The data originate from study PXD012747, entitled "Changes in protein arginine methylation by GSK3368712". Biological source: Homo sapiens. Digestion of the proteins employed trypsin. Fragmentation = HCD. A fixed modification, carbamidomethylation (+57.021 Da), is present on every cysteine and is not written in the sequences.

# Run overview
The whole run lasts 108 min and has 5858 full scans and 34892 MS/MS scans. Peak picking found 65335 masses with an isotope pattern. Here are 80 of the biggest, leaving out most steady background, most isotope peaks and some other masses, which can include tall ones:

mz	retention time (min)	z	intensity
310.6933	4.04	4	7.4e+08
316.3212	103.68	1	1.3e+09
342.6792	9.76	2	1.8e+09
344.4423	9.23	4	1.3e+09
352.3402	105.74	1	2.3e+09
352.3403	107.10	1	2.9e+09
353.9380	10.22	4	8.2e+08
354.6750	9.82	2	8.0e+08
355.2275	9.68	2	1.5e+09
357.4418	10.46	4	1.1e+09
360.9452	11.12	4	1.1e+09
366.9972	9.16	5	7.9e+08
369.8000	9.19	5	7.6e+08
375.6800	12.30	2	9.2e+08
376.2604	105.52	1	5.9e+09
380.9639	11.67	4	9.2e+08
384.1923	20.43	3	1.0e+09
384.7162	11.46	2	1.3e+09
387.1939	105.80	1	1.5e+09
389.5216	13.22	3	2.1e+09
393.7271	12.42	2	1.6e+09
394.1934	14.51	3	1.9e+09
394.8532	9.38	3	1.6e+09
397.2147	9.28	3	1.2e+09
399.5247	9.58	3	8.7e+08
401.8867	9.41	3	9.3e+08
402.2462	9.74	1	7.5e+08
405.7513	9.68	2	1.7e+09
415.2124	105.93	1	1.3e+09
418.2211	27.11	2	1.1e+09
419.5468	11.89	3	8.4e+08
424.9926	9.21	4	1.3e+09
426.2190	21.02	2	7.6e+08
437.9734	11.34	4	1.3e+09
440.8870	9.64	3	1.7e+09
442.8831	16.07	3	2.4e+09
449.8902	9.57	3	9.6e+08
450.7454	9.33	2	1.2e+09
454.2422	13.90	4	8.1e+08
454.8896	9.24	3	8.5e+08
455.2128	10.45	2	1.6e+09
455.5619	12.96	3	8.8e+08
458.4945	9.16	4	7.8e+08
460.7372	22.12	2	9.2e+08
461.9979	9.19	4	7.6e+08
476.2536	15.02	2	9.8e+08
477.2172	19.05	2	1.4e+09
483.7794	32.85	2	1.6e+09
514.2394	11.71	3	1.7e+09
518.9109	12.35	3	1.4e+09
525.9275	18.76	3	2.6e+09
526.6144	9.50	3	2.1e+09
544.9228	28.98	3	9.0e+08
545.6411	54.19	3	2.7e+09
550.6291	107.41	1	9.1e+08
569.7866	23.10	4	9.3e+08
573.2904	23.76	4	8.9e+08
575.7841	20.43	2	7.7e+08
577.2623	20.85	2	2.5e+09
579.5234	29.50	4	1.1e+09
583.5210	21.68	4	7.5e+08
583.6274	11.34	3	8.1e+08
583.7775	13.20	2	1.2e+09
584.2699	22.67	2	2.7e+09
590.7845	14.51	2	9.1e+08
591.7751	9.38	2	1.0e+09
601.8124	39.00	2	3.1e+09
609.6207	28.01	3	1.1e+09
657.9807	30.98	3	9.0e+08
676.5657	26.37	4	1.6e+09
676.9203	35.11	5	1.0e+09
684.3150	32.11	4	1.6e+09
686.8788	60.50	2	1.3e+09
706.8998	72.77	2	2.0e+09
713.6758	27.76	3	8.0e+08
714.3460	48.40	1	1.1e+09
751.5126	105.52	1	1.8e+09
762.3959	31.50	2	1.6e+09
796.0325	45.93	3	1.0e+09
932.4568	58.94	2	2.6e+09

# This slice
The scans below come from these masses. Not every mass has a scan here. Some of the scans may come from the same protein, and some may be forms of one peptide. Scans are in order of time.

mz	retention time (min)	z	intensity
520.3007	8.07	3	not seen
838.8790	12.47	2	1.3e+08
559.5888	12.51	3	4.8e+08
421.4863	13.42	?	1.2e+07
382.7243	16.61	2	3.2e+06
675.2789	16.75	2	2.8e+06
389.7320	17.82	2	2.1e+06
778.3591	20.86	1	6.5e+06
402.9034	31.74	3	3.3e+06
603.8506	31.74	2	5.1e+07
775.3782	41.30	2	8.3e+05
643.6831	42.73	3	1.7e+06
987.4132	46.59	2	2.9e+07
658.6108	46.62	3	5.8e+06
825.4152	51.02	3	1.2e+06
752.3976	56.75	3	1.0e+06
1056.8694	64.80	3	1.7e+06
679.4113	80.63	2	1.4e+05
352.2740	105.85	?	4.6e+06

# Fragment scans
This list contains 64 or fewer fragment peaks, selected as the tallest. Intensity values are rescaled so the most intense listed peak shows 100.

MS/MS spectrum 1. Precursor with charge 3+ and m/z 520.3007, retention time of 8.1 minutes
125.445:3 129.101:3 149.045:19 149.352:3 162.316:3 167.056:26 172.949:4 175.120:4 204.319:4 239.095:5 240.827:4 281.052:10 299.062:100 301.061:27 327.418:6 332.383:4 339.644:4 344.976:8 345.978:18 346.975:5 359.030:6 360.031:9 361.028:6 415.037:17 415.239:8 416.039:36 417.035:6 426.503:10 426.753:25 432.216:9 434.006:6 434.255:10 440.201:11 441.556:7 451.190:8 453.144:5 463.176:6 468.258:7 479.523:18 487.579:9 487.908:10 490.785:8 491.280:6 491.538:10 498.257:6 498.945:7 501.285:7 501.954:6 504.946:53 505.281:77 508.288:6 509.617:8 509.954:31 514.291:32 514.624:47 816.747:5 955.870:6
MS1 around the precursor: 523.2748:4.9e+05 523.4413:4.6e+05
Ion assignments: -
Candidate: unassigned

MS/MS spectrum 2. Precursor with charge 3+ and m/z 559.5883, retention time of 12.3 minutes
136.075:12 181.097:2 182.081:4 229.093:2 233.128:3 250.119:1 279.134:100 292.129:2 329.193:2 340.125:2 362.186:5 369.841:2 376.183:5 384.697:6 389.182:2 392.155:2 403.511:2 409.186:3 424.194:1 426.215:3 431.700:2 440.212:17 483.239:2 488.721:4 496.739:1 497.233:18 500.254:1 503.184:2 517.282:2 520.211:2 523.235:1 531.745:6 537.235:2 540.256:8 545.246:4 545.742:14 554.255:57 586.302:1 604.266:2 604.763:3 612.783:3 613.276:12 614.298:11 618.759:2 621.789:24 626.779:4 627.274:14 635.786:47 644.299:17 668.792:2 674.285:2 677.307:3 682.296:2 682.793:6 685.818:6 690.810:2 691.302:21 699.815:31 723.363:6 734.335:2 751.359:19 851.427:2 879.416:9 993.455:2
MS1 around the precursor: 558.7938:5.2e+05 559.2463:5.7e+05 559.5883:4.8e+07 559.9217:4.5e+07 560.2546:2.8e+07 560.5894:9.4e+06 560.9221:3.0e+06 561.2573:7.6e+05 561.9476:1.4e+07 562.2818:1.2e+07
Ion assignments:
182.081: y1 +Y
279.134: y2 +P
329.193: b3 +ASR[Methyl]
500.254: b6 +GGG
614.298: b7 +N
751.359: b8 +H
376.183: b8 2+
879.416: b9 +Q
440.212: b9 2+
993.455: b10 +N
497.233: b10 2+
554.255: b11 2+ +N
635.786: b12 2+ +Y
699.815: b13 2+ +Q
389.182: y3-H2O
734.335: b8-NH3
431.700: b9-NH3 2+
488.721: b10-NH3 2+
545.246: b11-H2O 2+
545.742: b11-NH3 2+
626.779: b12-H2O 2+
627.274: b12-NH3 2+
690.810: b13-H2O 2+
691.302: b13-NH3 2+
586.302: a7
723.363: a8
851.427: a9
229.093: internal NN
292.129: internal YQ
392.155: internal NNY
520.211: internal QNNY
136.075: imm(Y)
Candidate: ASR[Methyl]GGGNHQNNYQPY
Confidence in the match: 99%
Alternatives: nothing close

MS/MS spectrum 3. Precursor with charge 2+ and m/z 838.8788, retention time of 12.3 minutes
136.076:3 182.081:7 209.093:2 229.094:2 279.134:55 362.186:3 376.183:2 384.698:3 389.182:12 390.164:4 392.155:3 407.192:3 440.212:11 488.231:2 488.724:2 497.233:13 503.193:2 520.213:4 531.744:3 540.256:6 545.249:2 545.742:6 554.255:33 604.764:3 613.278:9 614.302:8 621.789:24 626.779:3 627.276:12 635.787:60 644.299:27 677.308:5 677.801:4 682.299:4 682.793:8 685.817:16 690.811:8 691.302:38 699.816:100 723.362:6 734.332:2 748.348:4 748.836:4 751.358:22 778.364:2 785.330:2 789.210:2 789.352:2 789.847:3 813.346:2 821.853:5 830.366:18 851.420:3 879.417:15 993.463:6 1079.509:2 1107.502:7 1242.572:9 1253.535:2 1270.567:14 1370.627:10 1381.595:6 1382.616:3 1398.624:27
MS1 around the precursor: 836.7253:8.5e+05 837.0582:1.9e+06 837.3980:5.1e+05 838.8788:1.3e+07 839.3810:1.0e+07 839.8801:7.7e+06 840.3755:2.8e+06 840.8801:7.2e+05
Same neutral mass as scan 2, at another charge and at about the same time. The peaks in common include that scan's b9 2+, b10, b10 2+, b11 2+, b12 2+, b13 2+, y1 and y2.
Ion assignments:
182.081: y1 +Y
279.134: y2 +P
407.192: y3 +Q
614.302: b7
751.358: b8 +H
376.183: b8 2+
879.417: b9 +Q
440.212: b9 2+
993.463: b10 +N
497.233: b10 2+
1107.502: b11 +N
554.255: b11 2+
1270.567: b12 +Y
635.787: b12 2+
1398.624: b13 +Q
699.816: b13 2+
748.348: b14 2+ +P
389.182: y3-H2O
390.164: y3-NH3
734.332: b8-NH3
488.231: b10-H2O 2+
488.724: b10-NH3 2+
545.249: b11-H2O 2+
545.742: b11-NH3 2+
1253.535: b12-NH3
626.779: b12-H2O 2+
627.276: b12-NH3 2+
1381.595: b13-NH3
690.811: b13-H2O 2+
691.302: b13-NH3 2+
723.362: a8
851.420: a9
1079.509: a11
1242.572: a12
1370.627: a13
830.366: precursor-NH3 2+
229.094: internal NN
392.155: internal NNY
520.213: internal QNNY
136.076: imm(Y)
Candidate: ASR[Methyl]GGGNHQNNYQPY
Confidence in the match: 99%
Alternatives: nothing close

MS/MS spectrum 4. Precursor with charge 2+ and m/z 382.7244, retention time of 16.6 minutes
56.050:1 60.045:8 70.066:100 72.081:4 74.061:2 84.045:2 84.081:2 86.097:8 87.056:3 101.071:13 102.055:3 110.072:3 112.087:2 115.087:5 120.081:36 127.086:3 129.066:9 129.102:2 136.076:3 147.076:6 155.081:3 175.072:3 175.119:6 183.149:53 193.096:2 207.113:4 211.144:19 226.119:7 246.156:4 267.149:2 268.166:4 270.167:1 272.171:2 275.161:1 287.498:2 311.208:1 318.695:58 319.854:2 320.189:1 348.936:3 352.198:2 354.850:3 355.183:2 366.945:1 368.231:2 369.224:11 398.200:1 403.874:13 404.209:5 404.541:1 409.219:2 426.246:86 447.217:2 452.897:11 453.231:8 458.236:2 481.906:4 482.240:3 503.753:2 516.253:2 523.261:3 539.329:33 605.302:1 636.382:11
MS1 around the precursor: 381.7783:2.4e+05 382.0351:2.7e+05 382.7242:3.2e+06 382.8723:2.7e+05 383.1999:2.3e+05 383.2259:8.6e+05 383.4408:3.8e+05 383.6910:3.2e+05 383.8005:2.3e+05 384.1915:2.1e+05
Ion assignments:
175.119: y1 +R
272.171: y2 +P
369.224: y3 +P
426.246: y4 +G
539.329: y5 +L
270.167: y5 2+
636.382: y6 +P
318.695: y6 2+
129.066: b2 +GA
226.119: b3 +P
352.198: y3-NH3
409.219: y4-NH3
101.071: a2
127.086: internal GP-CO
155.081: internal GP
183.149: internal PL-CO
211.144: internal PL
268.166: internal PLG
70.066: imm(P)
86.097: imm(L/I)
112.087: imm(R-NH3)
Candidate: GAPLGPPR
Confidence in the match: 99%
Alternatives: nothing close

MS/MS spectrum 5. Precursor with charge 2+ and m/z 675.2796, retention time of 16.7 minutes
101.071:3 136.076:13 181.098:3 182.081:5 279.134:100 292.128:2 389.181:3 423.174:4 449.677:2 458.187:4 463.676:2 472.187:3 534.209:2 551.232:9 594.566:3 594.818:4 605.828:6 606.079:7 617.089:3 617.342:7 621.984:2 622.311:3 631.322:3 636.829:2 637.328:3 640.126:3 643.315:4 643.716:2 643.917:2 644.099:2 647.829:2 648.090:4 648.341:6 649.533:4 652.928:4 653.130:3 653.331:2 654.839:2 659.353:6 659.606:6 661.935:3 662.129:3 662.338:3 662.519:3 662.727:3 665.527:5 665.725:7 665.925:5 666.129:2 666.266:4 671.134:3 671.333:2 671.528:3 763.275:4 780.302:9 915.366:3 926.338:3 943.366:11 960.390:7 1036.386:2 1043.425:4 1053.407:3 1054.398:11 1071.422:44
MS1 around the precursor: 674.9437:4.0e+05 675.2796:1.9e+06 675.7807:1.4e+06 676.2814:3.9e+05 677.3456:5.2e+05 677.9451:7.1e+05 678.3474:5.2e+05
Against scan 3, this peptide measures about 327.20 Da lighter. Recurring here: scan 3's y1 and y2. Shifted by that mass, divided by the ion's charge: scan 3's b11 to 780.302 (b8 here), b12 to 943.366 (b9 here), b12 2+ to 472.187 (b9 2+ here), b13 to 1071.422 (b10 here).
Ion assignments:
182.081: y1 +Y
279.134: y2 +P
423.174: b5
551.232: b6 +Q
780.302: b8 +N[Deamidated]N
943.366: b9 +Y
472.187: b9 2+
1071.422: b10 +Q
389.181: y3-H2O
534.209: b6-NH3
763.275: b8-NH3
926.338: b9-NH3
463.676: b9-NH3 2+
1053.407: b10-H2O
1054.398: b10-NH3
915.366: a9
1043.425: a10
292.128: internal YQ
101.071: imm(Q)
136.076: imm(Y)
Candidate: GGGNHQN[Deamidated]NYQPY
Confidence in the match: 85%
Alternatives: GGGNHQ[Deamidated]NNYQPY 5%; GGGNHQNN[Deamidated]YQPY 5%
The doubt is over which residue is modified.

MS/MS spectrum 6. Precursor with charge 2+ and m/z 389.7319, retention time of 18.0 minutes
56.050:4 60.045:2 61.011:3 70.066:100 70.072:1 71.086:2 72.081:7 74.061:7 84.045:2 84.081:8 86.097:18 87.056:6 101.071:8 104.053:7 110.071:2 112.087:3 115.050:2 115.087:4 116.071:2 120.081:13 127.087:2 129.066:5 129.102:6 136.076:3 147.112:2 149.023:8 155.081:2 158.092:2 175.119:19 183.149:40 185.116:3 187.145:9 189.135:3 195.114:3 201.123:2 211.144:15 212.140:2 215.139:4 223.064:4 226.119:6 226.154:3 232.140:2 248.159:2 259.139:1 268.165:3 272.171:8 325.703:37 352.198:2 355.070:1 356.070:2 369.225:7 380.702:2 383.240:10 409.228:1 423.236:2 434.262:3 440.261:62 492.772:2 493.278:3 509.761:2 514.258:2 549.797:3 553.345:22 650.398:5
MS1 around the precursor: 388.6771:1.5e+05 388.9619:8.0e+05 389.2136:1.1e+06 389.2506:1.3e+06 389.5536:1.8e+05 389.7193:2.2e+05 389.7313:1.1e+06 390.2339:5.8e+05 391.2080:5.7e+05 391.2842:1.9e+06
Against scan 4, the neutral mass is about 14.01 Da heavier. The peaks in common include scan 4's b2 and b3. Moved by the same mass: scan 4's y1 to 189.135, y3 to 383.240, y4 to 440.261, y5 to 553.345, y6 to 650.398.
Ion assignments:
189.135: y1 +R[Methyl]
383.240: y3 +PP
440.261: y4 +G
553.345: y5 +L
650.398: y6 +P
325.703: y6 2+
129.066: b2 +GA
226.119: b3 +P
493.278: b6 +LGP
423.236: y4-NH3
101.071: a2
127.087: internal GP-CO
155.081: internal GP
183.149: internal PL-CO
195.114: internal PP
211.144: internal PL
268.165: internal PLG
70.066: imm(P)
86.097: imm(L/I)
Candidate: GAPLGPPR[Methyl]
Confidence in the match: 99%
Alternatives: nothing close

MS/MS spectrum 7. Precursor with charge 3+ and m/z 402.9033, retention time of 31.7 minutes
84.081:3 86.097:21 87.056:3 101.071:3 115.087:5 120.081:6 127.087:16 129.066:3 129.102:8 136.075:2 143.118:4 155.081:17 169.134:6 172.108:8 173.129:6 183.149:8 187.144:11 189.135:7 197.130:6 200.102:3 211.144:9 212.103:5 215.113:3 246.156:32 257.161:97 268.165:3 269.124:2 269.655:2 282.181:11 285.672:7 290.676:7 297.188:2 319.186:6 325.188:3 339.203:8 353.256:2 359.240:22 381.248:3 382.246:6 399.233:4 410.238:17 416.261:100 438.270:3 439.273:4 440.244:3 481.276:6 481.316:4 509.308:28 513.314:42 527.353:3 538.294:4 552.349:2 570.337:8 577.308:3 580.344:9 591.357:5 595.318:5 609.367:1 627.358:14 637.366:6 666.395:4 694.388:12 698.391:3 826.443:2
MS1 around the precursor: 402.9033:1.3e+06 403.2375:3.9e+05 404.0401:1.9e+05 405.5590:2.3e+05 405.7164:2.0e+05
Ion assignments:
189.135: y1 +R[Methyl]
246.156: y2 +G
359.240: y3 +I
416.261: y4 +G
513.314: y5 +P
257.161: y5 2+
570.337: y6 +G
285.672: y6 2+
627.358: y7 +G
698.391: y8 +A
197.130: b2 +VP
381.248: b4 +LA
438.270: b5 +G
509.308: b6 +A
580.344: b7 +A
637.366: b8 +G
694.388: b9 +G
172.108: y1-NH3
399.233: y4-NH3
169.134: a2
353.256: a4
481.316: a6
552.349: a7
609.367: a8
666.395: a9
101.071: internal AG-CO
127.087: internal GP-CO
129.066: internal AG
155.081: internal GP
183.149: internal PL-CO
200.102: internal AGA
211.144: internal PL
212.103: internal GGP
268.165: internal PGI
269.124: internal GGPG
282.181: internal PLA
325.188: internal GPGI
339.203: internal PLAG
410.238: internal PLAGA
481.276: internal PLAGAA
86.097: imm(L/I)
Candidate: VPLAGAAGGPGIGR[Methyl]
Confidence in the match: 99%
Alternatives: nothing close

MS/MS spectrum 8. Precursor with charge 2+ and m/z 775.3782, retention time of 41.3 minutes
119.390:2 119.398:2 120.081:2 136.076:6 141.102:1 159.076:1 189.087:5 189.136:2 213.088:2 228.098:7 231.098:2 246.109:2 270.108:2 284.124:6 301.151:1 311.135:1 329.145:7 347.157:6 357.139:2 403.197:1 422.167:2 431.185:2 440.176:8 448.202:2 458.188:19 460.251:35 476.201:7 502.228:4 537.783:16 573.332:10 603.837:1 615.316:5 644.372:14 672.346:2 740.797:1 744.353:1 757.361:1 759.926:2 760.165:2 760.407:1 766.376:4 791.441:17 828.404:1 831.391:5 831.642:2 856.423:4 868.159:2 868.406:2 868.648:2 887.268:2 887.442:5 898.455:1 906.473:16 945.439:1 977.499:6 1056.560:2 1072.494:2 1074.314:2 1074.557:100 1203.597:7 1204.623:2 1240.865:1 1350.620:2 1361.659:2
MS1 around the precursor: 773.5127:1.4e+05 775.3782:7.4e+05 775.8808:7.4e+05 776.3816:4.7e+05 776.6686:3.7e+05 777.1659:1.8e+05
Ion assignments:
189.136: y1 +R[Methyl]
460.251: y4 +PSS
573.332: y5 +L
644.372: y6 +A
791.441: y7 +F
906.473: y8 +D
977.499: y9 +A
1074.557: y10 +P
537.783: y10 2+
1203.597: y11 +E
1361.659: y13 +GT
189.087: b2 +TS
246.109: b3 +G
347.157: b4 +T
476.201: b5 +E
1056.560: y10-H2O
228.098: b3-H2O
329.145: b4-H2O
458.188: b5-H2O
1072.494: b11-H2O
448.202: a5
766.376: precursor-H2O 2+
159.076: internal GT
213.088: internal TE-H2O
231.098: internal TE
284.124: internal PAD
502.228: internal PADFA
615.316: internal PADFAL
120.081: imm(F)
Candidate: TSGTEPADFALPSSR[Methyl]
Confidence in the match: 99%
Alternatives: nothing close

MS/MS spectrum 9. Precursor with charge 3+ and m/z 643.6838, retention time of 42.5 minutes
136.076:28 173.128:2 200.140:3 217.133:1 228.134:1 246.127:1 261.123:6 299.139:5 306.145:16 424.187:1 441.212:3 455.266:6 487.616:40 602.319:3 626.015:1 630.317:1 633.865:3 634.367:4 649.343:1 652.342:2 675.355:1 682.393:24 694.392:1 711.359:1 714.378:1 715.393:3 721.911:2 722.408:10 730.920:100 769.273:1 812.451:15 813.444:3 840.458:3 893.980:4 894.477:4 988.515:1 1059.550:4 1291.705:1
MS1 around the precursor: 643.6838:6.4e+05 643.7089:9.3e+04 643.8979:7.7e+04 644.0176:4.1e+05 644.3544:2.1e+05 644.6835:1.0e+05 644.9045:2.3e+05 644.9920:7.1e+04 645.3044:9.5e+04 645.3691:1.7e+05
Ion assignments:
633.865: y11 2+
682.393: y12 2+ +P
730.920: y13 2+ +P
812.451: y14 2+ +Y
893.980: y15 2+ +Y
306.145: b3 +AAY
721.911: y13-H2O 2+
722.408: y13-NH3 2+
261.123: internal YP
424.187: internal YYP
136.076: imm(Y)
634.367: y11 2+ isotope
894.477: y15 2+ isotope
Candidate: AAYYPPSQIAQLR[Methyl]PSPR
Confidence in the match: 80%
Alternatives: AAYYPPSQIAQLRPSPR[Methyl] 10%
The doubt is over which residue is modified.

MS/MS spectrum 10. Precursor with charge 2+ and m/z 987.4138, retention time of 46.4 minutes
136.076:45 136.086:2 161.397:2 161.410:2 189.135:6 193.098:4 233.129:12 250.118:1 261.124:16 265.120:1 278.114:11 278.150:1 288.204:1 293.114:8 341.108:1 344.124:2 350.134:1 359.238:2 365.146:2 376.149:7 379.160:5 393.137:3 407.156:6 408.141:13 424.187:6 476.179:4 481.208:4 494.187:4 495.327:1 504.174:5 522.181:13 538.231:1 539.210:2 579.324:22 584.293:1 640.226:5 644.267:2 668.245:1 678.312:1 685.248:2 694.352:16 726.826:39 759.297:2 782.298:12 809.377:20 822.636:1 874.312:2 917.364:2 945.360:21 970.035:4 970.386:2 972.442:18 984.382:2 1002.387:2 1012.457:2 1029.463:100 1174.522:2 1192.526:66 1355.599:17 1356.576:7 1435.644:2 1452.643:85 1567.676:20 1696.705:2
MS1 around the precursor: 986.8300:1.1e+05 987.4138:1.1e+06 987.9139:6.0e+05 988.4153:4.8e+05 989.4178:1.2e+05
Ion assignments:
189.135: y1 +R[Methyl]
288.204: y2 +V
359.238: y3 +A
579.324: y5 +GY
694.352: y6 +D
809.377: y7 +D
972.442: y8 +Y
1029.463: y9 +G
1192.526: y10 +Y
1355.599: y11 +Y
1452.643: y12 +P
726.826: y12 2+
1567.676: y13 +D
1696.705: y14 +E
278.114: b3 +GGY
407.156: b4 +E
522.181: b5 +D
782.298: b7 +PY
945.360: b8 +Y
1002.387: b9 +G
1174.522: y10-H2O
504.174: b5-H2O
984.382: b9-H2O
250.118: a3
379.160: a4
494.187: a5
917.364: a8
233.129: internal PY-CO
261.124: internal PY
265.120: internal YE-CO
293.114: internal YE
350.134: internal GYE
376.149: internal DPY
408.141: internal YED
424.187: internal PYY
481.208: internal PYYG
539.210: internal DPYY
644.267: internal PYYGY
759.297: internal PYYGYD
136.076: imm(Y)
Candidate: GGYEDPYYGYDDGYAVR[Methyl]
Confidence in the match: 99%
Alternatives: nothing close

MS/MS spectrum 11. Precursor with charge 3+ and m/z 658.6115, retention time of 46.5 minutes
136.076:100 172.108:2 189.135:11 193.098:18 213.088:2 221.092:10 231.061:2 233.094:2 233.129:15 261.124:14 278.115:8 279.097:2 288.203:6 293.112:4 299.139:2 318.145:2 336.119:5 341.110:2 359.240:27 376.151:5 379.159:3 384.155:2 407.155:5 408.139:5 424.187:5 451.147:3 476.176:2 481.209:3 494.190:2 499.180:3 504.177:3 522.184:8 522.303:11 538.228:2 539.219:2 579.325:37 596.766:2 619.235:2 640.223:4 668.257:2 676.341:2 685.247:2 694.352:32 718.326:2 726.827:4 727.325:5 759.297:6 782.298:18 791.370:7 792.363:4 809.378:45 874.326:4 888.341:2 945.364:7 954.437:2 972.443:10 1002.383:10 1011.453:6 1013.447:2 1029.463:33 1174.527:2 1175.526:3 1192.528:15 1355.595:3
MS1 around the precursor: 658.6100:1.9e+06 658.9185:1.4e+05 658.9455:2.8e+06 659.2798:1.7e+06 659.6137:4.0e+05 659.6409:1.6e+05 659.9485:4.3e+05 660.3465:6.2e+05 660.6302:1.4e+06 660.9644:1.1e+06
The same neutral mass as scan 10, at another charge and at about the same time. Recurring here: that scan's y5, y6, y7, y8, y9, y10, y11 and y12 2+.
Ion assignments:
189.135: y1 +R[Methyl]
288.203: y2 +V
359.240: y3 +A
522.303: y4 +Y
579.325: y5 +G
694.352: y6 +D
809.378: y7 +D
972.443: y8 +Y
1029.463: y9 +G
1192.528: y10 +Y
596.766: y10 2+
1355.595: y11 +Y
726.827: y12 2+ +P
278.115: b3 +GGY
407.155: b4 +E
522.184: b5 +D
619.235: b6 +P
782.298: b7 +Y
945.364: b8 +Y
1002.383: b9 +G
172.108: y1-NH3
676.341: y6-H2O
791.370: y7-H2O
954.437: y8-H2O
1011.453: y9-H2O
1174.527: y10-H2O
504.177: b5-H2O
379.159: a4
494.190: a5
193.098: internal GY-CO
213.088: internal DP
221.092: internal GY
231.061: internal DD
233.129: internal PY-CO
261.124: internal PY
279.097: internal YD
293.112: internal YE
336.119: internal GYD
376.151: internal DPY
384.155: internal YYG
408.139: internal YED
424.187: internal PYY
451.147: internal GYDD
481.209: internal PYYG
499.180: internal YGYD
759.297: internal PYYGYD
136.076: imm(Y)
727.325: y12 2+ isotope
1175.526: y10-H2O isotope
Candidate: GGYEDPYYGYDDGYAVR[Methyl]
Confidence in the match: 99%
Alternatives: nothing close

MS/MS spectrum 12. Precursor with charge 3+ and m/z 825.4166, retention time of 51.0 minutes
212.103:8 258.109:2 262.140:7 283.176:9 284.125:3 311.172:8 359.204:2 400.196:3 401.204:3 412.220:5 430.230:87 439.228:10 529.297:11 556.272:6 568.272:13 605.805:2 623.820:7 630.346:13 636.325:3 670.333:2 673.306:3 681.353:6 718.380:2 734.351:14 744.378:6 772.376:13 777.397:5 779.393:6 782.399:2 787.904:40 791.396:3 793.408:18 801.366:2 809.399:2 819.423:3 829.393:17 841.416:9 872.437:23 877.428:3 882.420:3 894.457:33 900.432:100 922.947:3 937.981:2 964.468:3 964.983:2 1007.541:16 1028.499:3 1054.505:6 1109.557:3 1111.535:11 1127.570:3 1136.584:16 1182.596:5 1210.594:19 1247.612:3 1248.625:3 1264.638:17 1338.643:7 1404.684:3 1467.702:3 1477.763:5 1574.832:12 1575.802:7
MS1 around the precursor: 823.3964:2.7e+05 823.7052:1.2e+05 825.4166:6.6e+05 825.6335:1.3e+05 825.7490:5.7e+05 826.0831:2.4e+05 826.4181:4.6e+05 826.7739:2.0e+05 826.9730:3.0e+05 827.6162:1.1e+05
Ion assignments:
262.140: y2 +DK
430.230: y4 +PA
529.297: y5 +V
630.346: y6 +T
793.408: y7 +Y
894.457: y8 +T
1007.541: y9 +I
1136.584: y10 +E
1264.638: y11 +Q
1477.763: y14 +GGV
787.904: y15 2+ +P
400.196: b4
673.306: b6 +WS
772.376: b7 +V
829.393: b8 +G
900.432: b9 +A
1054.505: b11 +PG
1111.535: b12 +G
556.272: b12 2+
1210.594: b13 +V
605.805: b13 2+
1338.643: b14 +Q
1467.702: b15 +E
734.351: b15 2+
841.416: b17 2+ +IT
922.947: b18 2+ +Y
412.220: y4-H2O
877.428: y8-NH3
1247.612: y11-NH3
623.820: y11-H2O 2+
779.393: y15-NH3 2+
568.272: b5-H2O
882.420: b9-H2O
964.468: b19-H2O 2+
744.378: a7
872.437: a9
1182.596: a13
819.423: precursor-H2O 3+
212.103: internal PGG
258.109: internal QE
284.125: internal PAD
311.172: internal PGGV
439.228: internal PGGVQ
1248.625: y11-NH3 isotope
Candidate: GR[Methyl]GDWSVGAPGGVQEITYTVPADK
Confidence in the match: 99%
Alternatives: nothing close

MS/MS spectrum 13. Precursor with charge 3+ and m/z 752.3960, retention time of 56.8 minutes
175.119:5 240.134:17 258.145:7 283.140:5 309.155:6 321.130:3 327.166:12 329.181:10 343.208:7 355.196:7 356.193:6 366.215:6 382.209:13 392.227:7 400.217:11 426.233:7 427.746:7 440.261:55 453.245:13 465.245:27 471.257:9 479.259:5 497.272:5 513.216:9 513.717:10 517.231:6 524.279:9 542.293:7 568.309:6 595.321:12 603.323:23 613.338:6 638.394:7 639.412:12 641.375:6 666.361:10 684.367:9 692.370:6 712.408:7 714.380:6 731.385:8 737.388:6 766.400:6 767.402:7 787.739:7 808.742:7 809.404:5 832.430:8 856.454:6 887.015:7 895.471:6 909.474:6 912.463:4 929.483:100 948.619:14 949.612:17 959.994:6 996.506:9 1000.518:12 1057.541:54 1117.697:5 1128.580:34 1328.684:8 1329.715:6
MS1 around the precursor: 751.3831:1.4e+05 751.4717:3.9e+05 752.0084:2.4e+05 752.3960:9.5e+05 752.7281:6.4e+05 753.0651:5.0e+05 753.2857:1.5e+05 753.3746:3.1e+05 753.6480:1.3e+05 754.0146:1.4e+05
Ion assignments:
343.208: y3 +PGR[Methyl]
440.261: y4 +P
603.323: y5 +Y
731.385: y6 +Q
832.430: y7 +T
929.483: y8 +P
465.245: y8 2+
1000.518: y9 +A
1057.541: y10 +G
1128.580: y11 +A
1328.684: y13 +SI
258.145: b3 +GTV
329.181: b4 +A
400.217: b5 +A
471.257: b6 +A
542.293: b7 +A
684.367: b9 +AA
856.454: b11 +AT
912.463: y8-NH3
240.134: b3-H2O
382.209: b5-H2O
453.245: b6-H2O
524.279: b7-H2O
595.321: b8-H2O
666.361: b9-H2O
737.388: b10-H2O
909.474: b12-H2O
996.506: b13-H2O
309.155: internal PTQ-H2O
327.166: internal PTQ
Candidate: GTVAAAAAAATASIAGAPTQYPPGR[Methyl]
Confidence in the match: 99%
Alternatives: nothing close

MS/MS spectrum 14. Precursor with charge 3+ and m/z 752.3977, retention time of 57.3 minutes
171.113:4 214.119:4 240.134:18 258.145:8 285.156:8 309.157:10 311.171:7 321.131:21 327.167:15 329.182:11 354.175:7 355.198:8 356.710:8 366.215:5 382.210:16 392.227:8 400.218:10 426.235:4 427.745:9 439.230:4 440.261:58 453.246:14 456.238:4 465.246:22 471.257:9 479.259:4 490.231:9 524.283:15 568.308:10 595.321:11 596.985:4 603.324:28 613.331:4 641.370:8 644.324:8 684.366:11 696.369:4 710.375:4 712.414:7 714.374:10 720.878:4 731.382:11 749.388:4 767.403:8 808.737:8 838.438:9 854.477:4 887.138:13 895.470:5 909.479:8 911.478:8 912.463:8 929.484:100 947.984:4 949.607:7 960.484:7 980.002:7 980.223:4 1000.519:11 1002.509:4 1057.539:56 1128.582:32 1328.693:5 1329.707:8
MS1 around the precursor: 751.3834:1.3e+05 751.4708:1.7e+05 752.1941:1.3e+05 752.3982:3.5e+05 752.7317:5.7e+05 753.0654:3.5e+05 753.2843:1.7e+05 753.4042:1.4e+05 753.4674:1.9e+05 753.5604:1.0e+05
Same precursor as scan 13. The peaks in common include scan 13's y5, y6, y8, y8 2+, y9, y10, y11 and y13.
Ion assignments:
440.261: y4
603.324: y5 +Y
731.382: y6 +Q
929.484: y8 +PT
465.246: y8 2+
1000.519: y9 +A
1057.539: y10 +G
1128.582: y11 +A
1328.693: y13 +SI
258.145: b3 +GTV
329.182: b4 +A
400.218: b5 +A
471.257: b6 +A
613.331: b8 +AA
684.366: b9 +A
911.478: y8-H2O
912.463: y8-NH3
456.238: y8-H2O 2+
240.134: b3-H2O
311.171: b4-H2O
382.210: b5-H2O
453.246: b6-H2O
524.283: b7-H2O
595.321: b8-H2O
838.438: b11-H2O
909.479: b12-H2O
171.113: internal VA
214.119: internal AAA
285.156: internal AAAA
309.157: internal PTQ-H2O
327.167: internal PTQ
490.231: internal PTQY
Candidate: GTVAAAAAAATASIAGAPTQYPPGR[Methyl]
Confidence in the match: 99%
Alternatives: nothing close

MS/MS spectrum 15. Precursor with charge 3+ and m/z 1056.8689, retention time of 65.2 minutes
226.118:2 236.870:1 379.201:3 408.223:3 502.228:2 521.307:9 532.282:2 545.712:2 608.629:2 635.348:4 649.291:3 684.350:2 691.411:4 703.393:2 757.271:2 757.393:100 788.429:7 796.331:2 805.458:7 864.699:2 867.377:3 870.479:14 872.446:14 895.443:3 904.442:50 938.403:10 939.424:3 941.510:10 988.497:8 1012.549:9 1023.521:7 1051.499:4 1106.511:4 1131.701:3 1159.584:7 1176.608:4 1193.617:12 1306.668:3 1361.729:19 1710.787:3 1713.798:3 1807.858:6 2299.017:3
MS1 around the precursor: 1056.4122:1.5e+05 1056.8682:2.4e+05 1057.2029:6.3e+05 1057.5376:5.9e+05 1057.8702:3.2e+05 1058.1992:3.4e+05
Ion assignments:
532.282: y4
757.393: y6 +PQ
379.201: y6 2+
870.479: y7 +I
941.510: y8 +A
1012.549: y9 +A
1159.584: y10 +M[Oxidation]
1306.668: y11 +F
1807.858: y16
904.442: y16 2+
988.497: y18 2+ +PA
691.411: b7
805.458: b8 +N
1193.617: b11 +PYQ
1361.729: b13 +PA
872.446: y16-CH4SO 2+
895.443: y16-H2O 2+
788.429: b8-NH3
1176.608: b11-NH3
226.118: internal QP
408.223: internal VPNP
502.228: internal PPSGY
521.307: internal PNPVI
635.348: internal PNPVIN
Candidate: AVPNPVINPYQPAPPSGYFM[Oxidation]AAIPQTQNR[Methyl]
Confidence in the match: 90%
Alternatives: nothing close

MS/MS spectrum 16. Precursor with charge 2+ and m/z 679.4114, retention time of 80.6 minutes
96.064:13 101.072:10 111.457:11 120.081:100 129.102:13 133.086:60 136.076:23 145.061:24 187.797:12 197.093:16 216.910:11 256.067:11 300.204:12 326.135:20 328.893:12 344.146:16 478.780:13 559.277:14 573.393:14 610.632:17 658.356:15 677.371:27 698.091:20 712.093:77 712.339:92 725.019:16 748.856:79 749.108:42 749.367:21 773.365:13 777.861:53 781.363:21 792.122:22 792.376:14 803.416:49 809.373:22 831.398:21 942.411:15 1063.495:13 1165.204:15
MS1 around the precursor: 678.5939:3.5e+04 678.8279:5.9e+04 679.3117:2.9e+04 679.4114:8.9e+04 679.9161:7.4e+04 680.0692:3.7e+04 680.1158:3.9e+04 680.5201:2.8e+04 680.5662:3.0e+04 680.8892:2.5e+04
Ion assignments: -
Candidate: no confident match

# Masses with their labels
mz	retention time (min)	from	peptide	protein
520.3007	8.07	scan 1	no label	-
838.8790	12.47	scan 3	ASR[Methyl]GGGNHQNNYQPY	HNRNPDL
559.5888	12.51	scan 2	ASR[Methyl]GGGNHQNNYQPY	HNRNPDL
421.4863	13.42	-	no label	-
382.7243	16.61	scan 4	GAPLGPPR	HNRNPR
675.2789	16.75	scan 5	GGGNHQN[Deamidated]NYQPY (site uncertain)	HNRNPDL
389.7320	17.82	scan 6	GAPLGPPR[Methyl]	HNRNPR
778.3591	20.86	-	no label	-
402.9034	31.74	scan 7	VPLAGAAGGPGIGR[Methyl]	SNRPB
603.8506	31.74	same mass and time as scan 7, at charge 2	VPLAGAAGGPGIGR[Methyl]	SNRPB
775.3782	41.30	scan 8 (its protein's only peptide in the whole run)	TSGTEPADFALPSSR[Methyl]	TP53BP1 (rests on one peptide)
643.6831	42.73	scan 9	AAYYPPSQIAQLR[Methyl]PSPR (site uncertain)	PABPC1
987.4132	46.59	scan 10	GGYEDPYYGYDDGYAVR[Methyl]	HNRNPR
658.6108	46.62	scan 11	GGYEDPYYGYDDGYAVR[Methyl]	HNRNPR
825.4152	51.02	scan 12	GR[Methyl]GDWSVGAPGGVQEITYTVPADK	FUBP3
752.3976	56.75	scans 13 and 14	GTVAAAAAAATASIAGAPTQYPPGR[Methyl]	SNRPB
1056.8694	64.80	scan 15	AVPNPVINPYQPAPPSGYFM[Oxidation]AAIPQTQNR[Methyl]	PABPC1
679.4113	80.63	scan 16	no label	-
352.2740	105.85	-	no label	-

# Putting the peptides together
- Scans 2, 3 and 5: 2 peptides of Heterogeneous nuclear ribonucleoprotein D-like (HNRNPDL, O14979). These scans cover residues 406-420 of its 420 residues.
- Scans 4, 6, 10 and 11: 2 peptides of Heterogeneous nuclear ribonucleoprotein R (HNRNPR, O43390). These scans cover residues 484-500 and 533-540 of its 633 residues.
- Scans 7, 13 and 14: 2 peptides of Small nuclear ribonucleoprotein-associated proteins B and B' (SNRPB, P14678). These scans cover residues 95-108 and 148-172 of its 240 residues.
- Scans 9 and 15: 2 peptides of Polyadenylate-binding protein 1 (PABPC1, P11940). These scans cover residues 391-436 of its 636 residues.